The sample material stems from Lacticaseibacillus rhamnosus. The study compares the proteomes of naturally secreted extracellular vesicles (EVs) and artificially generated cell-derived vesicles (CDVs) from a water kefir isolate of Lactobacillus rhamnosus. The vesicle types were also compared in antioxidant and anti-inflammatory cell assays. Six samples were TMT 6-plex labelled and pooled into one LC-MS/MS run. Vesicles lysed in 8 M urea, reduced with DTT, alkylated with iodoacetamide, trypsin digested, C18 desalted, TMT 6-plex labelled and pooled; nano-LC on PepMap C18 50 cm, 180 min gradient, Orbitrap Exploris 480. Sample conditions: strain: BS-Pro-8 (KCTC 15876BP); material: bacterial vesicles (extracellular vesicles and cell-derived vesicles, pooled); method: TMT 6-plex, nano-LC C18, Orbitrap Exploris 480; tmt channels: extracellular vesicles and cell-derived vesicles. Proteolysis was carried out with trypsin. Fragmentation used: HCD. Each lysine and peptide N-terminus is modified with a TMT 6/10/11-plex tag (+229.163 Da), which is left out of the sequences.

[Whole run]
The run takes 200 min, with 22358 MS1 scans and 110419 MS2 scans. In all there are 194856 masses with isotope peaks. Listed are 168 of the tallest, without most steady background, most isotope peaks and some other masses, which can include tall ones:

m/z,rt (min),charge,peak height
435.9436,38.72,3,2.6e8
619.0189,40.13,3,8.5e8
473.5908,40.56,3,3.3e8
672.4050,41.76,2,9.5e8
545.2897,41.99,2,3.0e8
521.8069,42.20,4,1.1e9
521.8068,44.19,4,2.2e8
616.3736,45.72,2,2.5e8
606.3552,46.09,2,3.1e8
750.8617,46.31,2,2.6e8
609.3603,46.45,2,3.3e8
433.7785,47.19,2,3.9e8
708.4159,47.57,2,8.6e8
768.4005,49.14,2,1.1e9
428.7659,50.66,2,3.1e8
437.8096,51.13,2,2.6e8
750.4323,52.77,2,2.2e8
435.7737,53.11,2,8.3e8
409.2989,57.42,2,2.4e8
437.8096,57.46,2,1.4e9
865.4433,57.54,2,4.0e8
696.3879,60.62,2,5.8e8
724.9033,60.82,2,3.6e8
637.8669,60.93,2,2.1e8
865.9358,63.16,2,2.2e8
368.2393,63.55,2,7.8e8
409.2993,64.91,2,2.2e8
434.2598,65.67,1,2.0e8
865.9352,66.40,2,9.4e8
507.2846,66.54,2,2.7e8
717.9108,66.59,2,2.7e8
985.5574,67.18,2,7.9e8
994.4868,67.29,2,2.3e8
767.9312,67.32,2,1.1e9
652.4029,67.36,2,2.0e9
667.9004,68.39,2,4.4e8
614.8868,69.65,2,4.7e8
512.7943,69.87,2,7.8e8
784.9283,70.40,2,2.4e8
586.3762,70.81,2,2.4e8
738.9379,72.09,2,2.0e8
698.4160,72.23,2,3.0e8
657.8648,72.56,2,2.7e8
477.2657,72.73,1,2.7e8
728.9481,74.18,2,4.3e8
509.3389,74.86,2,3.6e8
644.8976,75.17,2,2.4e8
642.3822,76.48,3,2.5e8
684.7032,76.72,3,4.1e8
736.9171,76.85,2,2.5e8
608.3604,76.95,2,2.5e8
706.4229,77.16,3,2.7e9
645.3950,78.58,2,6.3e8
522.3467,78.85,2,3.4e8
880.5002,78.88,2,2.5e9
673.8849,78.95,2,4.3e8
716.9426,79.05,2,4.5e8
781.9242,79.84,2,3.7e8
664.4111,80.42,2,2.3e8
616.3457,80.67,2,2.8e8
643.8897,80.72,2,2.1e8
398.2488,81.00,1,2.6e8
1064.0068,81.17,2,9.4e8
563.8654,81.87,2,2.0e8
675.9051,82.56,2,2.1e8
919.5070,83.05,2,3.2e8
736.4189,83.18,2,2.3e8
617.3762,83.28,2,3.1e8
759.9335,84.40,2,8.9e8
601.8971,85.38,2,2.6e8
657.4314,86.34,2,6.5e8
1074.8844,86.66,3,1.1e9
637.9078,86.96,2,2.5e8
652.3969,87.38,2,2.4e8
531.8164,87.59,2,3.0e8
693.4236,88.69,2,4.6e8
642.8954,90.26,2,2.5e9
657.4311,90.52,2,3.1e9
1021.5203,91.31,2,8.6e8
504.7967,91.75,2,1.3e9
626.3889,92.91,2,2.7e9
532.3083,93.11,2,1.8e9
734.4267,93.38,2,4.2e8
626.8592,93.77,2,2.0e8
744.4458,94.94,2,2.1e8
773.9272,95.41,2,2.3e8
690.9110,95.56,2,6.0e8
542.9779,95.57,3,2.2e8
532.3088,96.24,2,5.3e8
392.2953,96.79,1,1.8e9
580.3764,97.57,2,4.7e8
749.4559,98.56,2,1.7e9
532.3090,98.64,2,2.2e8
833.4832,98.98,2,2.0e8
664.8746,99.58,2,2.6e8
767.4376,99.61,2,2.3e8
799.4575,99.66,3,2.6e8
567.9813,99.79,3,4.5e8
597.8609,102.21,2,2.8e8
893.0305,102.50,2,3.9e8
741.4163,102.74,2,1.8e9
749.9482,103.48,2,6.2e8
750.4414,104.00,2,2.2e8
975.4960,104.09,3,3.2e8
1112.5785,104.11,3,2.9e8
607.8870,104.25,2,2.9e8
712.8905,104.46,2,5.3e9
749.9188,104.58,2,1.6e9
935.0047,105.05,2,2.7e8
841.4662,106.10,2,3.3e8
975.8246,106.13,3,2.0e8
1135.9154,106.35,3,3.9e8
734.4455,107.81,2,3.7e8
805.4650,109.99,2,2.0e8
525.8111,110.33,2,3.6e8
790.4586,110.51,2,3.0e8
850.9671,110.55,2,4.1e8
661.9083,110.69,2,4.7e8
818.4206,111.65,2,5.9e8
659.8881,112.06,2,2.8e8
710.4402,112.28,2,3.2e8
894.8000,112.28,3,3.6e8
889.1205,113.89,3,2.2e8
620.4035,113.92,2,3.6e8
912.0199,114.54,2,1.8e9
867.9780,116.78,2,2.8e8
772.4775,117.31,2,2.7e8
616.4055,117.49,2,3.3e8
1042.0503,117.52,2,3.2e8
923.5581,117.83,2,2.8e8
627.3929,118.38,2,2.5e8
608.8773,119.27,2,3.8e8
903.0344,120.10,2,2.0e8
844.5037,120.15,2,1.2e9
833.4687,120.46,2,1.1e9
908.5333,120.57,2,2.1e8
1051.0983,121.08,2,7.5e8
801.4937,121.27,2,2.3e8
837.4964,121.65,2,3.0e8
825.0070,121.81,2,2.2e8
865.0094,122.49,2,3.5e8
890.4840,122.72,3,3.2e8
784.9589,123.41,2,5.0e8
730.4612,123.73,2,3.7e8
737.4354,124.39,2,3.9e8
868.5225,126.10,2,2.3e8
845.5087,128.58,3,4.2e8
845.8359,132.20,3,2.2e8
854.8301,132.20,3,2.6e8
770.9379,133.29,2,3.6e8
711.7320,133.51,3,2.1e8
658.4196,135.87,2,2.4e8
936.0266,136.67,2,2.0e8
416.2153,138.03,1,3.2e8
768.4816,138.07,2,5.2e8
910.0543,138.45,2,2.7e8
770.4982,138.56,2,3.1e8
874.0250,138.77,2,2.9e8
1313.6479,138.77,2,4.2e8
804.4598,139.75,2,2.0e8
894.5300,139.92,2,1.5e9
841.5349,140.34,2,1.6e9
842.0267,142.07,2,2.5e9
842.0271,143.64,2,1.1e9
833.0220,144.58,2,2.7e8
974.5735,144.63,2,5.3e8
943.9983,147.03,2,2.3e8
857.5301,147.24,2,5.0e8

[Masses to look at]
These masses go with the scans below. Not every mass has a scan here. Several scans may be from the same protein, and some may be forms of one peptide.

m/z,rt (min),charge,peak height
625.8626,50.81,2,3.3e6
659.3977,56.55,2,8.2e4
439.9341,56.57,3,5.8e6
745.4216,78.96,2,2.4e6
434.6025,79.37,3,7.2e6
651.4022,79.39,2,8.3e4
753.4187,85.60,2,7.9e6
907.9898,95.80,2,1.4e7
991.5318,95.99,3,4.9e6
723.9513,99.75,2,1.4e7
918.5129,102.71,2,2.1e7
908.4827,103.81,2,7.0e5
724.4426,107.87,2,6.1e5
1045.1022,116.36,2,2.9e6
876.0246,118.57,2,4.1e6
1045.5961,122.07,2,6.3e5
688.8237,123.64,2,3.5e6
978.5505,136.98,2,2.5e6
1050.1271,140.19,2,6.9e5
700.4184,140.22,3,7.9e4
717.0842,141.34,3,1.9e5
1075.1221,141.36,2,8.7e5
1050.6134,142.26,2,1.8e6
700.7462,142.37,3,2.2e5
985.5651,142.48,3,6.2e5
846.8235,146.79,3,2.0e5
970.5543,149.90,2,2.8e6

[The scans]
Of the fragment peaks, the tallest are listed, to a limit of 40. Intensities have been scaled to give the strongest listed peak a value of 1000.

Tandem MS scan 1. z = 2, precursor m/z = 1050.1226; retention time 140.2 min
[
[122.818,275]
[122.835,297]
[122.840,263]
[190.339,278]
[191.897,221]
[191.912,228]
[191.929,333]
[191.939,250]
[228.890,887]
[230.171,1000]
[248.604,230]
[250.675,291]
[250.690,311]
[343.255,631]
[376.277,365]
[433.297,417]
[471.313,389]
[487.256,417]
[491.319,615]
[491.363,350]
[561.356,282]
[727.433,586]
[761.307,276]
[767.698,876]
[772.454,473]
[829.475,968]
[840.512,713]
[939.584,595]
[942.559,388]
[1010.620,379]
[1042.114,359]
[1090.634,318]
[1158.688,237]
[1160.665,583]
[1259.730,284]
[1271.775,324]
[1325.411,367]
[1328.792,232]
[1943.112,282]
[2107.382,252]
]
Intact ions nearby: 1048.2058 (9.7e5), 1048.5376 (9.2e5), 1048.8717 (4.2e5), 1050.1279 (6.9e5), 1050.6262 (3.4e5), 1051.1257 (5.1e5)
Peak annotations: 230.171 is cleaved tag, 829.475 is y7, 840.512 is b6, 343.255 is b1, 939.584 is b7, 727.433 is b5, 1160.665 is y10, 772.454 is y6, 433.297 is y2, 471.313 is b2, 942.559 is y8, 1010.620 is b8, 376.277 is y1, 1259.730 is y11, 561.356 is y4
Possible identities:
#1 IQAGQLVAFLGPNGAGK (99%)

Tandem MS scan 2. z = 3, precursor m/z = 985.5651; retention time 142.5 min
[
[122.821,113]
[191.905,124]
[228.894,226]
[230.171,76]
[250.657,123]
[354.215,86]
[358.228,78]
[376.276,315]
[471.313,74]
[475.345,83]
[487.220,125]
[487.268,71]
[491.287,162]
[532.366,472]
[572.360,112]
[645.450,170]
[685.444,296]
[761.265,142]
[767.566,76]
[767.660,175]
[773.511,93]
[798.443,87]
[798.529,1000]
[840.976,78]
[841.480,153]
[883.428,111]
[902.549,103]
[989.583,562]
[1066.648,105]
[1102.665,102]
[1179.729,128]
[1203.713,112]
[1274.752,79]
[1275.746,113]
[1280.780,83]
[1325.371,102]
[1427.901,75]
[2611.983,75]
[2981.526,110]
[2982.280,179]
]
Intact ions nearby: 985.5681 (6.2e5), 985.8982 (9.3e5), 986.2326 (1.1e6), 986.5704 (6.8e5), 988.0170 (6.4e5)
Peak annotations: 798.529 is b5, 989.583 is y7, 532.366 is y3, 376.276 is y1, 685.444 is b4, 645.450 is y4, 1179.729 is b10, 1275.746 is y10+i, 1203.713 is y9, 572.360 is b3, 1066.648 is b9, 902.549 is y6, 1102.665 is y8, 773.511 is y5, 475.345 is y2, 1280.780 is b11, 1274.752 is y10, 358.228 is b1, 230.171 is cleaved tag, 471.313 is b2
Possible identities:
#1 QITILPGGGITSQNAATISEQLGVK (99%)

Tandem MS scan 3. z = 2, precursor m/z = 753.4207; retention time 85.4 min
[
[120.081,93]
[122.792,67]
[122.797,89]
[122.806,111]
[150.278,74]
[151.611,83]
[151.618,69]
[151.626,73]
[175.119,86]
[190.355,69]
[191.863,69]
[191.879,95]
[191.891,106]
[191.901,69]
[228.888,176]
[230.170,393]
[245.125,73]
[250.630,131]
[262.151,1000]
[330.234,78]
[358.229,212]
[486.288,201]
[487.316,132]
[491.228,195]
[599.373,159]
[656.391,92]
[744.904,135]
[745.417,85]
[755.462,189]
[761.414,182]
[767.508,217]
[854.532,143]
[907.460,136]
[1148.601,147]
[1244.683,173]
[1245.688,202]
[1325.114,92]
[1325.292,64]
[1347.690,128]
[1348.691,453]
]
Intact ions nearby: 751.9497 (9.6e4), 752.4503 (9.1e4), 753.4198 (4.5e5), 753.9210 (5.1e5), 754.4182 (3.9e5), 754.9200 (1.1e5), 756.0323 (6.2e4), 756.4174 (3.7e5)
Peak annotations: 262.151 is y2, 230.170 is cleaved tag, 358.229 is b1, 1245.688 is b9+i, 486.288 is b2, 755.462 is b5, 1244.683 is b9, 599.373 is b3, 1148.601 is y10, 854.532 is b6, 907.460 is y8, 744.904 is precursor-NH3²⁺, 120.081 is imm F, 656.391 is b4, 175.119 is y1, 330.234 is a1, 245.125 is y2-NH3
Possible identities:
#1 QQIGVVFQDSR (99%)

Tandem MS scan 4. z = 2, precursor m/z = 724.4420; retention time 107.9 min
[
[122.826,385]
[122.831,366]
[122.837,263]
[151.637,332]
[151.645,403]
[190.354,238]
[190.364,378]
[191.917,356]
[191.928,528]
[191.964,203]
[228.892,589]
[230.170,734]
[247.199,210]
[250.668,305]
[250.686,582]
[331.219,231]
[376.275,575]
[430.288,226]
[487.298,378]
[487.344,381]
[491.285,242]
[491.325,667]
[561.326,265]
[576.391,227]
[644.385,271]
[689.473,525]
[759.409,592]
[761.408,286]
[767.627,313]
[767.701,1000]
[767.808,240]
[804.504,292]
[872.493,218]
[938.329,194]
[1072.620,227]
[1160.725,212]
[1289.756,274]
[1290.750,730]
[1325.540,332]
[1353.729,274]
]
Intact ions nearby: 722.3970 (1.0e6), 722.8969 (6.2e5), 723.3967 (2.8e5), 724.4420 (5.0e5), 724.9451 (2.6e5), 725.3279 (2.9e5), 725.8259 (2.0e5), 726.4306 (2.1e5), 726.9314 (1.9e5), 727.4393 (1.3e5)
Peak annotations: 230.170 is cleaved tag, 759.409 is b5, 376.275 is y1, 689.473 is y4, 804.504 is y5, 644.385 is b4, 331.219 is b1, 1072.620 is b8, 576.391 is y3, 430.288 is b2, 872.493 is b6
Possible identities:
#1 TVVN[Deamidated]DISLK (98%)

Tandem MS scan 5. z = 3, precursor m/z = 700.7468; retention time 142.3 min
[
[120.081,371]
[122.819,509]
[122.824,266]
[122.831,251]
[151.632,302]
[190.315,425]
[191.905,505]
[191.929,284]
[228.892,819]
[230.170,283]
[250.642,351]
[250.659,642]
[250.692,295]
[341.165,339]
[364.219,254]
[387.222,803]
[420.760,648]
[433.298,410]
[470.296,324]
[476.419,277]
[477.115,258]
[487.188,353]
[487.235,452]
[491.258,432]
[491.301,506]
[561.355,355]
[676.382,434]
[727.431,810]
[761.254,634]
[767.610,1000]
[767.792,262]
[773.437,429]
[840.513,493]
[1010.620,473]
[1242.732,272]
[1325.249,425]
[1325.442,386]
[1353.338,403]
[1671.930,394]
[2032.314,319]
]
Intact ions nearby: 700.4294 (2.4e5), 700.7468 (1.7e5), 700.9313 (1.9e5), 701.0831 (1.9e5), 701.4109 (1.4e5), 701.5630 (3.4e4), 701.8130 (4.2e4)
Against scan 1, this peptide measures about 0.99 Da heavier. The peaks in common include scan 1's b5, b6, b8, y2 and y4. Moved by the same mass: that scan's y6 to 773.437.
Peak annotations: 727.431 is b5, 387.222 is y6²⁺, 840.513 is b6, 1010.620 is b8, 676.382 is y5, 773.437 is y6, 433.298 is y2, 120.081 is imm F, 561.355 is y4, 230.170 is cleaved tag
Possible identities:
#1 IQAGQLVAFLGPN[Deamidated]GAGK (90%)

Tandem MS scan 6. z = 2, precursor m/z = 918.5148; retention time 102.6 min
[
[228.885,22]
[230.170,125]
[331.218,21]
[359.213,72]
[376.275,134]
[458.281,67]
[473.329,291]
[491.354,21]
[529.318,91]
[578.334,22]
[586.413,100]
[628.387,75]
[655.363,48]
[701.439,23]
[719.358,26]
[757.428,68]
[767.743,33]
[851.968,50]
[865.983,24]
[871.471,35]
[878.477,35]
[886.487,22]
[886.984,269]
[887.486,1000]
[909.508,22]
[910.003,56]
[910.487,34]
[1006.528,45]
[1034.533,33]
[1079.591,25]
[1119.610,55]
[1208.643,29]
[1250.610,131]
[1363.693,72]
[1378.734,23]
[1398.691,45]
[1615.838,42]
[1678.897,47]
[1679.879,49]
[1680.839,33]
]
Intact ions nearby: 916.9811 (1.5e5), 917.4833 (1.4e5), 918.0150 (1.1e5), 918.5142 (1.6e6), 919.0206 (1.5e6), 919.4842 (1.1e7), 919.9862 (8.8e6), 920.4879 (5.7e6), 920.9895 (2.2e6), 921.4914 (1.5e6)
Peak annotations: 473.329 is y2, 376.275 is y1, 1250.610 is b9, 230.170 is cleaved tag, 586.413 is y3, 529.318 is b3, 628.387 is b4, 359.213 is b1, 1363.693 is b10, 757.428 is b5, 458.281 is b2, 910.003 is precursor-NH3²⁺, 871.471 is b6, 1034.533 is b7, 1208.643 is y8, 1079.591 is y7, 1378.734 is y10, 701.439 is y4, 909.508 is precursor-H2O²⁺, 331.218 is a1
Possible identities:
#1 EVAVENYTDIPK (99%)

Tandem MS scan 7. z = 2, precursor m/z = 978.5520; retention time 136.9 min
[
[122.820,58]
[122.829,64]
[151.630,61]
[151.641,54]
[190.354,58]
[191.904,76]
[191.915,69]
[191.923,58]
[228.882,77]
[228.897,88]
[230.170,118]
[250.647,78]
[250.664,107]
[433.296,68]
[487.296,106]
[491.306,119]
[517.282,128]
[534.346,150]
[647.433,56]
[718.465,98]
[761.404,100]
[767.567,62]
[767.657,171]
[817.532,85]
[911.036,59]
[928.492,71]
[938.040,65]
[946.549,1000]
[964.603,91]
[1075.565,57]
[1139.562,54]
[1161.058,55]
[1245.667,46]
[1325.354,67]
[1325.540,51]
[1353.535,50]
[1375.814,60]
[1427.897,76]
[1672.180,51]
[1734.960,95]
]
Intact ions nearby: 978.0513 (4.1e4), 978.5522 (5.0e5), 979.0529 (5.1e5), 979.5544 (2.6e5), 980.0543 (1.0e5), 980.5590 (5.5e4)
Peak annotations: 946.549 is precursor-CH4SO²⁺, 534.346 is y3, 517.282 is b3, 230.170 is cleaved tag, 718.465 is y5, 964.603 is y7, 817.532 is y6, 928.492 is b7-CH4SO, 433.296 is y2, 1375.814 is y11-CH4SO, 1075.565 is b8-CH4SO, 647.433 is y4, 1139.562 is b8, 1245.667 is b10-CH4SO
Possible identities:
#1 TADM[Oxidation]NTIFVALTGK (99%)

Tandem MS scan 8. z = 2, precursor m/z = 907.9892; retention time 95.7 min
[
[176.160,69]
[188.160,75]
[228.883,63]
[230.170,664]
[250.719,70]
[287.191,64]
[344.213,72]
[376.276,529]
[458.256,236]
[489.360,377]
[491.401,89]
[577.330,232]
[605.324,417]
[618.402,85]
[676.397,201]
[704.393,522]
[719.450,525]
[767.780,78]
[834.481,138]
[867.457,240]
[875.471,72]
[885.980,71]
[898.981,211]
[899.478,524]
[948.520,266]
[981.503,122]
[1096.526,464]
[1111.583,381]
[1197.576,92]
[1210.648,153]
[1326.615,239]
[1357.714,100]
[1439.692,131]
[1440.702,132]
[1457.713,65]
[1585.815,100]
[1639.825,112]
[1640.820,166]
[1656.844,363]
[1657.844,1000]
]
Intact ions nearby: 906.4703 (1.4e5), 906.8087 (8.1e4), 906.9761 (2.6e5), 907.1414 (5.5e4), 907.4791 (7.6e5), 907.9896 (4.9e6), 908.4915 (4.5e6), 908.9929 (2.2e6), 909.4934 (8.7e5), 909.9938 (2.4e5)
Peak annotations: 230.170 is cleaved tag, 376.276 is y1, 719.450 is y4, 899.478 is precursor-NH3²⁺, 704.393 is b5, 1096.526 is b8, 605.324 is b4, 1111.583 is y7, 489.360 is y2, 948.520 is y6, 867.457 is b6, 1326.615 is b10, 458.256 is b3, 577.330 is a4, 898.981 is precursor-H2O²⁺, 676.397 is a5, 1210.648 is y8, 834.481 is y5, 1440.702 is b11+i, 1439.692 is b11, 981.503 is b7, 1357.714 is y9, 1197.576 is b9, 618.402 is y3, 344.213 is b2, 287.191 is b1
Possible identities:
#1 GGNFVYNDTELK (99%)

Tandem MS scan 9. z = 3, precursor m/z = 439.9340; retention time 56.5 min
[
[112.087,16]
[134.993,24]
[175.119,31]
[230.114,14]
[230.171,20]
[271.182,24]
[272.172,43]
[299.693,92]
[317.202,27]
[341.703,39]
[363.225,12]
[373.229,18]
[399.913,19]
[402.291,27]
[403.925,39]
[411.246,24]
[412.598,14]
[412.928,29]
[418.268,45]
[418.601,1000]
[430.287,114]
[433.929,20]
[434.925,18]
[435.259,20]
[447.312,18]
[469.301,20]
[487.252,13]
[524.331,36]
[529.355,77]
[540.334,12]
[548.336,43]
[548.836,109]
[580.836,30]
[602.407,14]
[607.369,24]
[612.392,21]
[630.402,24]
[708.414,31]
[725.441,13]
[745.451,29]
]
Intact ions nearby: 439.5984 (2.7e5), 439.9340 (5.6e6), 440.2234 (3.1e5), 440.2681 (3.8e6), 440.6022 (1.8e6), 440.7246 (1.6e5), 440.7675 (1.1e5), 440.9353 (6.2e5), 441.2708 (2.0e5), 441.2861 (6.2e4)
Peak annotations: 418.601 is precursor-CH4SO³⁺, 430.287 is b2, 529.355 is b3, 272.172 is y2, 524.331 is y4-NH3, 175.119 is y1, 402.291 is a2, 317.202 is b1, 411.246 is y3-NH3, 271.182 is y4²⁺, 630.402 is b4, 612.392 is b4-H2O, 433.929 is precursor-H2O³⁺, 230.171 is cleaved tag, 112.087 is imm R-NH3, 602.407 is a4, 725.441 is y6-CH4SO
Possible identities:
#1 SLVTM[Oxidation]IRPR (99%)

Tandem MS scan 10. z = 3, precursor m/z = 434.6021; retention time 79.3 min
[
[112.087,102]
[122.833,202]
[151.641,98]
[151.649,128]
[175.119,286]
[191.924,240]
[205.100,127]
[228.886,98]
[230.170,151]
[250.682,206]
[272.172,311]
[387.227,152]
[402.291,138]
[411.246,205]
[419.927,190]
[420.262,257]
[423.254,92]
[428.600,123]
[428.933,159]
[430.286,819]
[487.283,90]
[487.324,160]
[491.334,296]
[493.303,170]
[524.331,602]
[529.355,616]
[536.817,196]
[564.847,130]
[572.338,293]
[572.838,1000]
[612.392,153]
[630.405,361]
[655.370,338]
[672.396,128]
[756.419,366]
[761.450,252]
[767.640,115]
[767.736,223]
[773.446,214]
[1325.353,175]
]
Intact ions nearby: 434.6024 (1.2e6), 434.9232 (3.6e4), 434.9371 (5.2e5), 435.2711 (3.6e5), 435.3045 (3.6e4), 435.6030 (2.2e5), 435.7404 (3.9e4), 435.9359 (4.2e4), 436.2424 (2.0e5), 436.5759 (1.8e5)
Against scan 9, the neutral mass is about 16.00 Da lighter. Recurring here: that scan's b2, b3, b4, y1 and y2.
Peak annotations: 430.286 is b2, 529.355 is b3, 524.331 is y4-NH3, 756.419 is y6-NH3, 630.405 is b4, 655.370 is y5-NH3, 272.172 is y2, 175.119 is y1, 761.450 is b5, 773.446 is y6, 411.246 is y3-NH3, 493.303 is y8²⁺, 428.933 is precursor-NH3³⁺, 612.392 is b4-H2O, 387.227 is y6²⁺, 230.170 is cleaved tag, 402.291 is a2, 672.396 is y5, 428.600 is precursor-H2O³⁺, 112.087 is imm R-NH3
Possible identities:
#1 SLVTMIRPR (99%)

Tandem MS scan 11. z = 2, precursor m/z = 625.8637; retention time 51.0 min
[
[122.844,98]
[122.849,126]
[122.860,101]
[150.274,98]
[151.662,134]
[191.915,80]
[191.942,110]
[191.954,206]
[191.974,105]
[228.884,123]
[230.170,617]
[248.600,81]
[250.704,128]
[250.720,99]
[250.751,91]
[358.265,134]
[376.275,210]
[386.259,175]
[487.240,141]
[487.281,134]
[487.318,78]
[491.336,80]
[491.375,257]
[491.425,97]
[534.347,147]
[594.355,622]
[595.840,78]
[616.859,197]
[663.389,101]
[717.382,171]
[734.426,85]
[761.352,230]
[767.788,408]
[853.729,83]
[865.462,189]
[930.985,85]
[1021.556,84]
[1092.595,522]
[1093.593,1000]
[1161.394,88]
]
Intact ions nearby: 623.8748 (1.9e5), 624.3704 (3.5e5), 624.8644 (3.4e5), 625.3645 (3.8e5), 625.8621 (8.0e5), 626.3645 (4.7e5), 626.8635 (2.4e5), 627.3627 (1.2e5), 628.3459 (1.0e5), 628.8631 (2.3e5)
Peak annotations: 230.170 is cleaved tag, 376.275 is y1, 616.859 is precursor-H2O²⁺, 865.462 is y6, 386.259 is b2, 717.382 is b5, 534.347 is y3, 358.265 is a2, 663.389 is y4, 734.426 is y5
Possible identities:
#1 GVMAESAK (99%)

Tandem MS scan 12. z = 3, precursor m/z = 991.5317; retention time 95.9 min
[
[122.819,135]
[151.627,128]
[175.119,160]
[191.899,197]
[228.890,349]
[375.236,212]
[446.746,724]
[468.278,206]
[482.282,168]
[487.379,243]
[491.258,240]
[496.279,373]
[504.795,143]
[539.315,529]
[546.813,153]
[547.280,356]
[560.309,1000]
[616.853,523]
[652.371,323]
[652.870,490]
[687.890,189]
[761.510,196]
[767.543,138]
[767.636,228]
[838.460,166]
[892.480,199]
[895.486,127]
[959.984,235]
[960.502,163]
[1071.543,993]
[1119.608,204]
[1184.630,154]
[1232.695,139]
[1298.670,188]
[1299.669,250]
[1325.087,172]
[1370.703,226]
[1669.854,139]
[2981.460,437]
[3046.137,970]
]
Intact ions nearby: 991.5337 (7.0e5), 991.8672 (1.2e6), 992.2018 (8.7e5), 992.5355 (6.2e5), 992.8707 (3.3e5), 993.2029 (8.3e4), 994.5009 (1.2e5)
Peak annotations: 560.309 is b8²⁺, 1071.543 is y10, 446.746 is b6²⁺, 539.315 is b3, 616.853 is b9²⁺, 652.870 is b10²⁺+i, 496.279 is b7²⁺, 547.280 is y5, 652.371 is b10²⁺, 1299.669 is b23²⁺, 375.236 is y3, 468.278 is b2, 1119.608 is b8, 892.480 is b6, 687.890 is b11²⁺, 1298.670 is y12, 175.119 is y1, 1184.630 is y11, 1669.854 is y16, 1232.695 is b9
Possible identities:
#1 THAPQQVQIAATQANLPAQIDGDTVR (99%)

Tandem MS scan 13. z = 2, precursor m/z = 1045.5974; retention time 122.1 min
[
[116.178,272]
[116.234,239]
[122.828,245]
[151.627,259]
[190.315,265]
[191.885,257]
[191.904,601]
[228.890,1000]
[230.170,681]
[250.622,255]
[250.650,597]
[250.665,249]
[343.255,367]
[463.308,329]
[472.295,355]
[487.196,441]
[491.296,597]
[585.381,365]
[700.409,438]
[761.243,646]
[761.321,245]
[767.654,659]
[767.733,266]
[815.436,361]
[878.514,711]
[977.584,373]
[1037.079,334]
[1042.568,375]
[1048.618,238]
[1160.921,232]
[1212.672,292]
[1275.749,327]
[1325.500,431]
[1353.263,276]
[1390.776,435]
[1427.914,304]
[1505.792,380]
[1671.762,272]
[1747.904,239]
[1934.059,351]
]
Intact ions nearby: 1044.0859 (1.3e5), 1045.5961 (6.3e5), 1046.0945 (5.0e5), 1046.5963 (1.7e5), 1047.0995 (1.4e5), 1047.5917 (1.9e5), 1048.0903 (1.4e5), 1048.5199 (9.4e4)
Peak annotations: 878.514 is y7, 230.170 is cleaved tag, 700.409 is b4, 1390.776 is y12, 1505.792 is y13, 1042.568 is b7, 977.584 is y8, 343.255 is b1, 585.381 is b3, 815.436 is b5, 472.295 is b2, 1037.079 is precursor-NH3²⁺, 463.308 is y2, 1275.749 is y11, 1212.672 is b9, 1048.618 is y9
Possible identities:
#1 IELN[Deamidated]DNLAVGGTTVSK (99%)

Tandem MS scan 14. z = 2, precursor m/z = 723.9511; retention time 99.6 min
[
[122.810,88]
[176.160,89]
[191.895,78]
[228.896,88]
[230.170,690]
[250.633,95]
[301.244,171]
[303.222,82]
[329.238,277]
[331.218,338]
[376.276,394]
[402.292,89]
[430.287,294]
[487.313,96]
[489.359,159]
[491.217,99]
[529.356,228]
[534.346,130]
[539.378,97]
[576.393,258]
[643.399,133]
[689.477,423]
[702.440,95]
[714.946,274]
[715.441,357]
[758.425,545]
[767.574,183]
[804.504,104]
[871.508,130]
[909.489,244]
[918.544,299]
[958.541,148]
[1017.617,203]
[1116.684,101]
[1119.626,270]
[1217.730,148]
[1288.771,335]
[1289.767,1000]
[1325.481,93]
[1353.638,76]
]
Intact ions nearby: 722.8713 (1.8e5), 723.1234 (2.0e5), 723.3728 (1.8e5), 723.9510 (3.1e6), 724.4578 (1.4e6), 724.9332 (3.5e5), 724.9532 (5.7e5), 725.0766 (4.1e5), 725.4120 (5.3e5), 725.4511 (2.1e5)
Compared with scan 4, this peptide measures about 0.98 Da lighter. Recurring here: that scan's b1, b2, y1, y3, y4 and y5. Shifted by that mass: that scan's b4 to 643.399, b5 to 758.425, b6 to 871.508.
Peak annotations: 230.170 is cleaved tag, 758.425 is b5, 689.477 is y4, 376.276 is y1, 715.441 is precursor-NH3²⁺, 331.218 is b1, 918.544 is y6, 430.287 is b2, 714.946 is precursor-H2O²⁺, 576.393 is y3, 529.356 is b3, 1017.617 is y7, 489.359 is y2, 958.541 is b7, 643.399 is b4, 871.508 is b6, 804.504 is y5, 1116.684 is y8, 402.292 is a2, 303.222 is a1
Possible identities:
#1 TVVNDISLK (99%)

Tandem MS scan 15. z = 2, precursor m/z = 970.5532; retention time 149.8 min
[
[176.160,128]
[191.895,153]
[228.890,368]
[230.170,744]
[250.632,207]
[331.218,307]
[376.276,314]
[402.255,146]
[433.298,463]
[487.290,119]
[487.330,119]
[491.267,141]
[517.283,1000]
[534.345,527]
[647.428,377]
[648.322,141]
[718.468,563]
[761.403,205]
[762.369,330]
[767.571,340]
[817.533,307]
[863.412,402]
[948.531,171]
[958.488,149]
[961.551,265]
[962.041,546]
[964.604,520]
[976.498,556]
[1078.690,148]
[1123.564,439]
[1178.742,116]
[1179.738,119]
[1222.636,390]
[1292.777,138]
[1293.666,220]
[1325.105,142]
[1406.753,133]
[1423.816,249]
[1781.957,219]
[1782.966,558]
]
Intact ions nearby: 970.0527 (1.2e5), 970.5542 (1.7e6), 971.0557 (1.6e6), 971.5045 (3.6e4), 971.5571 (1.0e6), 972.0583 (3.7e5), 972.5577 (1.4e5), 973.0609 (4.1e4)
Relative to scan 7, this peptide measures about 16.00 Da lighter. Shared peaks include that scan's b3, y2, y3, y4, y5, y6 and y7. Moved by the same mass: scan 7's b8 to 1123.564.
Peak annotations: 517.283 is b3, 230.170 is cleaved tag, 718.468 is y5, 976.498 is b7, 962.041 is precursor-NH3²⁺, 534.345 is y3, 964.604 is y7, 433.298 is y2, 1123.564 is b8, 863.412 is b6, 1222.636 is b9, 647.428 is y4, 762.369 is b5, 376.276 is y1, 817.533 is y6, 331.218 is b1, 961.551 is precursor-H2O²⁺, 1423.816 is y11, 1293.666 is b10, 958.488 is b7-H2O, 402.255 is b2, 648.322 is b4, 1292.777 is y10, 1406.753 is b11, 1179.738 is y9+i, 1178.742 is y9
Possible identities:
#1 TADMNTIFVALTGK (99%)

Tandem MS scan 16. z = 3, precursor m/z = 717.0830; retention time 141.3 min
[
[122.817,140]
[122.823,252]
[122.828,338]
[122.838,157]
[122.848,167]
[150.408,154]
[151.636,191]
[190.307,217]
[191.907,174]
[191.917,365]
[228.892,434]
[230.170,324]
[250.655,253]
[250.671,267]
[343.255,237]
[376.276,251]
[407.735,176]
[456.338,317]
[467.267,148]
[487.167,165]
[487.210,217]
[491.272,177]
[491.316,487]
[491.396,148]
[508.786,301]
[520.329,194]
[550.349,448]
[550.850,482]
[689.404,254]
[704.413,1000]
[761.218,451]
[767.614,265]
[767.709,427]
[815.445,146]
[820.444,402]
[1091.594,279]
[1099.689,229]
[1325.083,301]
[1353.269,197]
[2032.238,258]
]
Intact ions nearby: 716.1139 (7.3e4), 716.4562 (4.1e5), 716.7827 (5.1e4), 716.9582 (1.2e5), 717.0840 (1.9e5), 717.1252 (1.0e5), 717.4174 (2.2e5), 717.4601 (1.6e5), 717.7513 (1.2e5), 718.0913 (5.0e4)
Peak annotations: 704.413 is y5, 820.444 is b6, 230.170 is cleaved tag, 1091.594 is b9, 689.404 is b5, 376.276 is y1, 520.329 is y3, 407.735 is y6-H2O²⁺, 815.445 is y6-NH3
Possible identities:
#1 STTIGMLTGLIQPSSGK (90%)

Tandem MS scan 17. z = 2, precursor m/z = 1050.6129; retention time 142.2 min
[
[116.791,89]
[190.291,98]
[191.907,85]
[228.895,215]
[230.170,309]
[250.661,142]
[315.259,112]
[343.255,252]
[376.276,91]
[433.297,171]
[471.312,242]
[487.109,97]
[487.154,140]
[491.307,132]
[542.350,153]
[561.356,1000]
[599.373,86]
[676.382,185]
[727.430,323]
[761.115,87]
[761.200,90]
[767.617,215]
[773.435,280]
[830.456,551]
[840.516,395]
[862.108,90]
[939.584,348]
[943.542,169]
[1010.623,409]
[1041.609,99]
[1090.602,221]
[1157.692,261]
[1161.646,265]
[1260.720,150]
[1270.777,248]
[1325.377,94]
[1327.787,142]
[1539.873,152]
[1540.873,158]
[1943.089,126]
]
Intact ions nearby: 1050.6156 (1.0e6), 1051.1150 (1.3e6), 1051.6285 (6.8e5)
The same neutral mass as scan 5, at another charge and at about the same time. Recurring here: scan 5's b5, b6, b8, y2, y4, y5 and y6.
Peak annotations: 561.356 is y4, 830.456 is y7, 1010.623 is b8, 840.516 is b6, 939.584 is b7, 727.430 is b5, 230.170 is cleaved tag, 773.435 is y6, 1161.646 is y10, 1157.692 is b9, 343.255 is b1, 1270.777 is b10, 471.312 is b2, 1090.602 is y9, 676.382 is y5, 433.297 is y2, 943.542 is y8, 1540.873 is b13+i, 542.350 is b3, 1539.873 is b13, 1260.720 is y11, 1327.787 is b11, 315.259 is a1, 1041.609 is precursor-H2O²⁺, 376.276 is y1, 599.373 is b4
Possible identities:
#1 IQAGQLVAFLGPN[Deamidated]GAGK (99%)

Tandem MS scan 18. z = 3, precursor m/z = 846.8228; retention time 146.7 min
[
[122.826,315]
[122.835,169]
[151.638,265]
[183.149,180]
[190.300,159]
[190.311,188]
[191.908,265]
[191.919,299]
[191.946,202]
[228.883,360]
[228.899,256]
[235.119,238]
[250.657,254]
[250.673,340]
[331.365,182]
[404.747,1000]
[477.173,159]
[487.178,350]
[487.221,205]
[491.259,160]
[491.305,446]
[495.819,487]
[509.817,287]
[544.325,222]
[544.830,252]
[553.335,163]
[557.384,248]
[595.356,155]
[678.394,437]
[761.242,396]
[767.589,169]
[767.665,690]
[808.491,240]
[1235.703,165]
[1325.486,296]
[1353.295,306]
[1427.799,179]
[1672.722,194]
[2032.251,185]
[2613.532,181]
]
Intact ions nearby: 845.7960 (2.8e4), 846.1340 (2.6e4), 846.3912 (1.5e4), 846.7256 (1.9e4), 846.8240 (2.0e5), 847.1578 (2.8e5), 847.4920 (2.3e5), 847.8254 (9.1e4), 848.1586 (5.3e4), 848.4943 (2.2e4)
Peak annotations: 404.747 is b6²⁺, 678.394 is y6, 509.817 is b8²⁺, 544.830 is b9-H2O²⁺+i, 557.384 is b3, 808.491 is b6, 544.325 is b9-H2O²⁺, 1235.703 is y11, 553.335 is b9²⁺
Possible identities:
#1 ILTHGGPLSTPIETTLPHLQAL (85%)

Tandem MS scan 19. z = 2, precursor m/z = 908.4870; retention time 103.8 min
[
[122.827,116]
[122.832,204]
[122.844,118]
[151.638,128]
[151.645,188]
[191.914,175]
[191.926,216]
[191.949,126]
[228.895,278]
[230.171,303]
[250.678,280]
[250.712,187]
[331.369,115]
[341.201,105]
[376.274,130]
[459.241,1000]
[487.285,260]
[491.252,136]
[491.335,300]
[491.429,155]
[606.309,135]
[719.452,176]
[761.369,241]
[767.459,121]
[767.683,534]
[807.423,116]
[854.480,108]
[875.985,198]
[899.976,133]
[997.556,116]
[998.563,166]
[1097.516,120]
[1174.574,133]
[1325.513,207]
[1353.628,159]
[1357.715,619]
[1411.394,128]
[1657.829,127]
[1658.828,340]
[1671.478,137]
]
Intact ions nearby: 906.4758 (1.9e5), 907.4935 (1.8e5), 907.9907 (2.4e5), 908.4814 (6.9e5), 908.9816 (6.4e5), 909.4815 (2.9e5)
Peak annotations: no ion series assigned
Possible identities: unassigned

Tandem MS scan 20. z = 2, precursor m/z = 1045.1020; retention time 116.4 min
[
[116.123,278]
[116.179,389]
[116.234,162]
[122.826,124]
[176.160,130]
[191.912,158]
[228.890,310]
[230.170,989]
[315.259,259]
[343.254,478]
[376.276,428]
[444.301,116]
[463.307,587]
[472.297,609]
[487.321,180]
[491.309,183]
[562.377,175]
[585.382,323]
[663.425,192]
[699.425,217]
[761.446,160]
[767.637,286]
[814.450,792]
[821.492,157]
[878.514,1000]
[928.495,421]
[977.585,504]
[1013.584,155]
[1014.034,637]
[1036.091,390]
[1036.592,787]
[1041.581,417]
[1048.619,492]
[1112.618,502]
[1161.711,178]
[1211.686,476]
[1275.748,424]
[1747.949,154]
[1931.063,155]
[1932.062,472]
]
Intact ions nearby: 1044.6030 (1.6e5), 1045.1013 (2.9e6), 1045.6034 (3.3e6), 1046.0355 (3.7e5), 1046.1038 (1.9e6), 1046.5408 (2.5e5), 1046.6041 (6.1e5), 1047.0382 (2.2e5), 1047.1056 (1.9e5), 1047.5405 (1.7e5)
Compared with scan 13, this peptide measures about 0.99 Da lighter. Shared peaks include scan 13's b1, b2, b3, y2, y7, y8, y9 and y11. Moved by the same mass: that scan's b4 to 699.425, b5 to 814.450, b7 to 1041.581, b9 to 1211.686.
Peak annotations: 878.514 is y7, 230.170 is cleaved tag, 814.450 is b5, 1036.592 is precursor-NH3²⁺, 472.297 is b2, 463.307 is y2, 977.585 is y8, 1112.618 is b8, 1048.619 is y9, 343.254 is b1, 1211.686 is b9, 376.276 is y1, 1275.748 is y11, 928.495 is b6, 1041.581 is b7, 1036.091 is precursor-H2O²⁺, 585.382 is b3, 315.259 is a1, 699.425 is b4, 663.425 is y4, 1161.711 is y10, 562.377 is y3, 821.492 is y6, 1013.584 is a7, 444.301 is a2
Possible identities:
#1 IELNDNLAVGGTTVSK (99%)

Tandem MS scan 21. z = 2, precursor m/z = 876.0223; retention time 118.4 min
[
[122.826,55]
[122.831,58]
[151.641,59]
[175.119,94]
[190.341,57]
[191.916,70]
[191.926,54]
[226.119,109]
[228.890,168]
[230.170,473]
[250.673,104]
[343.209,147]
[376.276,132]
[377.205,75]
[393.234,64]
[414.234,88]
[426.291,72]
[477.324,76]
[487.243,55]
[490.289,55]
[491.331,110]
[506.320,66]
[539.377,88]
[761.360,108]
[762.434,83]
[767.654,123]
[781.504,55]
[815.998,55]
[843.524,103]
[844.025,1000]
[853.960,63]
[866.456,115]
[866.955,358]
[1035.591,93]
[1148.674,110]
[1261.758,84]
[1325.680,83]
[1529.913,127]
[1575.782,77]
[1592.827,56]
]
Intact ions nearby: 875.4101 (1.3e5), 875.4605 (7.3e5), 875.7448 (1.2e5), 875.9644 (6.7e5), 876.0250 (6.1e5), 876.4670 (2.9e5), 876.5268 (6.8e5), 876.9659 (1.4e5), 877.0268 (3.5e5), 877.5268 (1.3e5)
Peak annotations: 844.025 is precursor-CH4SO²⁺, 230.170 is cleaved tag, 376.276 is y1, 1148.674 is y8, 1035.591 is y7, 539.377 is b3-CH4SO, 1261.758 is y9, 477.324 is y2, 377.205 is b1, 426.291 is b2-CH4SO, 781.504 is b5-CH4SO, 490.289 is b2
Possible identities:
#1 M[Oxidation]ILLETTNLTK (90%)

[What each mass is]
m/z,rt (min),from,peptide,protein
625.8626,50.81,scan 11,GVMAESAK,cutC
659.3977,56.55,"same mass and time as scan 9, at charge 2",SLVTM[Oxidation]IRPR,cutC
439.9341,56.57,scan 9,SLVTM[Oxidation]IRPR,cutC
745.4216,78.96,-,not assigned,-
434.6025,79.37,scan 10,SLVTMIRPR,cutC
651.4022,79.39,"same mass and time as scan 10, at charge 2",SLVTMIRPR,cutC
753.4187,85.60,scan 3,QQIGVVFQDSR,ABC transporter ATP-binding protein (A0A508YXG3)
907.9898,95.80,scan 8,GGNFVYNDTELK,cutC
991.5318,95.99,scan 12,THAPQQVQIAATQANLPAQIDGDTVR,ABC transporter ATP-binding protein (A0A508YXG3)
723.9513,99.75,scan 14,TVVNDISLK,ABC transporter ATP-binding protein (A0A508YXG3)
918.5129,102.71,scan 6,EVAVENYTDIPK,cutC
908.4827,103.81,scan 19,not assigned,-
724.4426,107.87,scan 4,TVVN[Deamidated]DISLK,ABC transporter ATP-binding protein (A0A508YXG3)
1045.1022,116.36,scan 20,IELNDNLAVGGTTVSK,cutC
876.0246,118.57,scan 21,M[Oxidation]ILLETTNLTK,ABC transporter ATP-binding protein (A0A508YXG3)
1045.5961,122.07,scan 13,IELN[Deamidated]DNLAVGGTTVSK,cutC
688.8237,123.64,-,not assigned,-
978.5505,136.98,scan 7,TADM[Oxidation]NTIFVALTGK,ABC transporter ATP-binding protein (A0A508YXG3)
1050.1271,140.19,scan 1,IQAGQLVAFLGPNGAGK,ABC transporter ATP-binding protein (A0A508YXG3)
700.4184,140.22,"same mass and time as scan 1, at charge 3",IQAGQLVAFLGPNGAGK,ABC transporter ATP-binding protein (A0A508YXG3)
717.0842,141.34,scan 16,STTIGMLTGLIQPSSGK,ABC transporter ATP-binding protein (A0A508YXG3)
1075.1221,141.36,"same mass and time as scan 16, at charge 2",STTIGMLTGLIQPSSGK,ABC transporter ATP-binding protein (A0A508YXG3)
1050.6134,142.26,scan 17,IQAGQLVAFLGPN[Deamidated]GAGK,ABC transporter ATP-binding protein (A0A508YXG3)
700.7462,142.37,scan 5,IQAGQLVAFLGPN[Deamidated]GAGK,ABC transporter ATP-binding protein (A0A508YXG3)
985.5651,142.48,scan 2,QITILPGGGITSQNAATISEQLGVK,cutC
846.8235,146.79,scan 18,ILTHGGPLSTPIETTLPHLQAL,cutC
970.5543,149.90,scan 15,TADMNTIFVALTGK,ABC transporter ATP-binding protein (A0A508YXG3)

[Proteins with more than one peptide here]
- Scans 1, 3, 4, 5, 7, 12, 14, 15, 16, 17 and 21: 7 peptides of ABC transporter ATP-binding protein (BWR10_02840, A0A508YXG3). These scans cover residues 1-11, 17-59, 74-84, 229-254 and 281-294 of its 297 residues.
- Scans 2, 6, 8, 9, 10, 11, 13, 18 and 20: 7 peptides of PF03932 family protein CutC (cutC, A0A508YSU2). These scans cover residues 4-15, 24-47, 55-75, 149-170 and 178-202 of its 212 residues.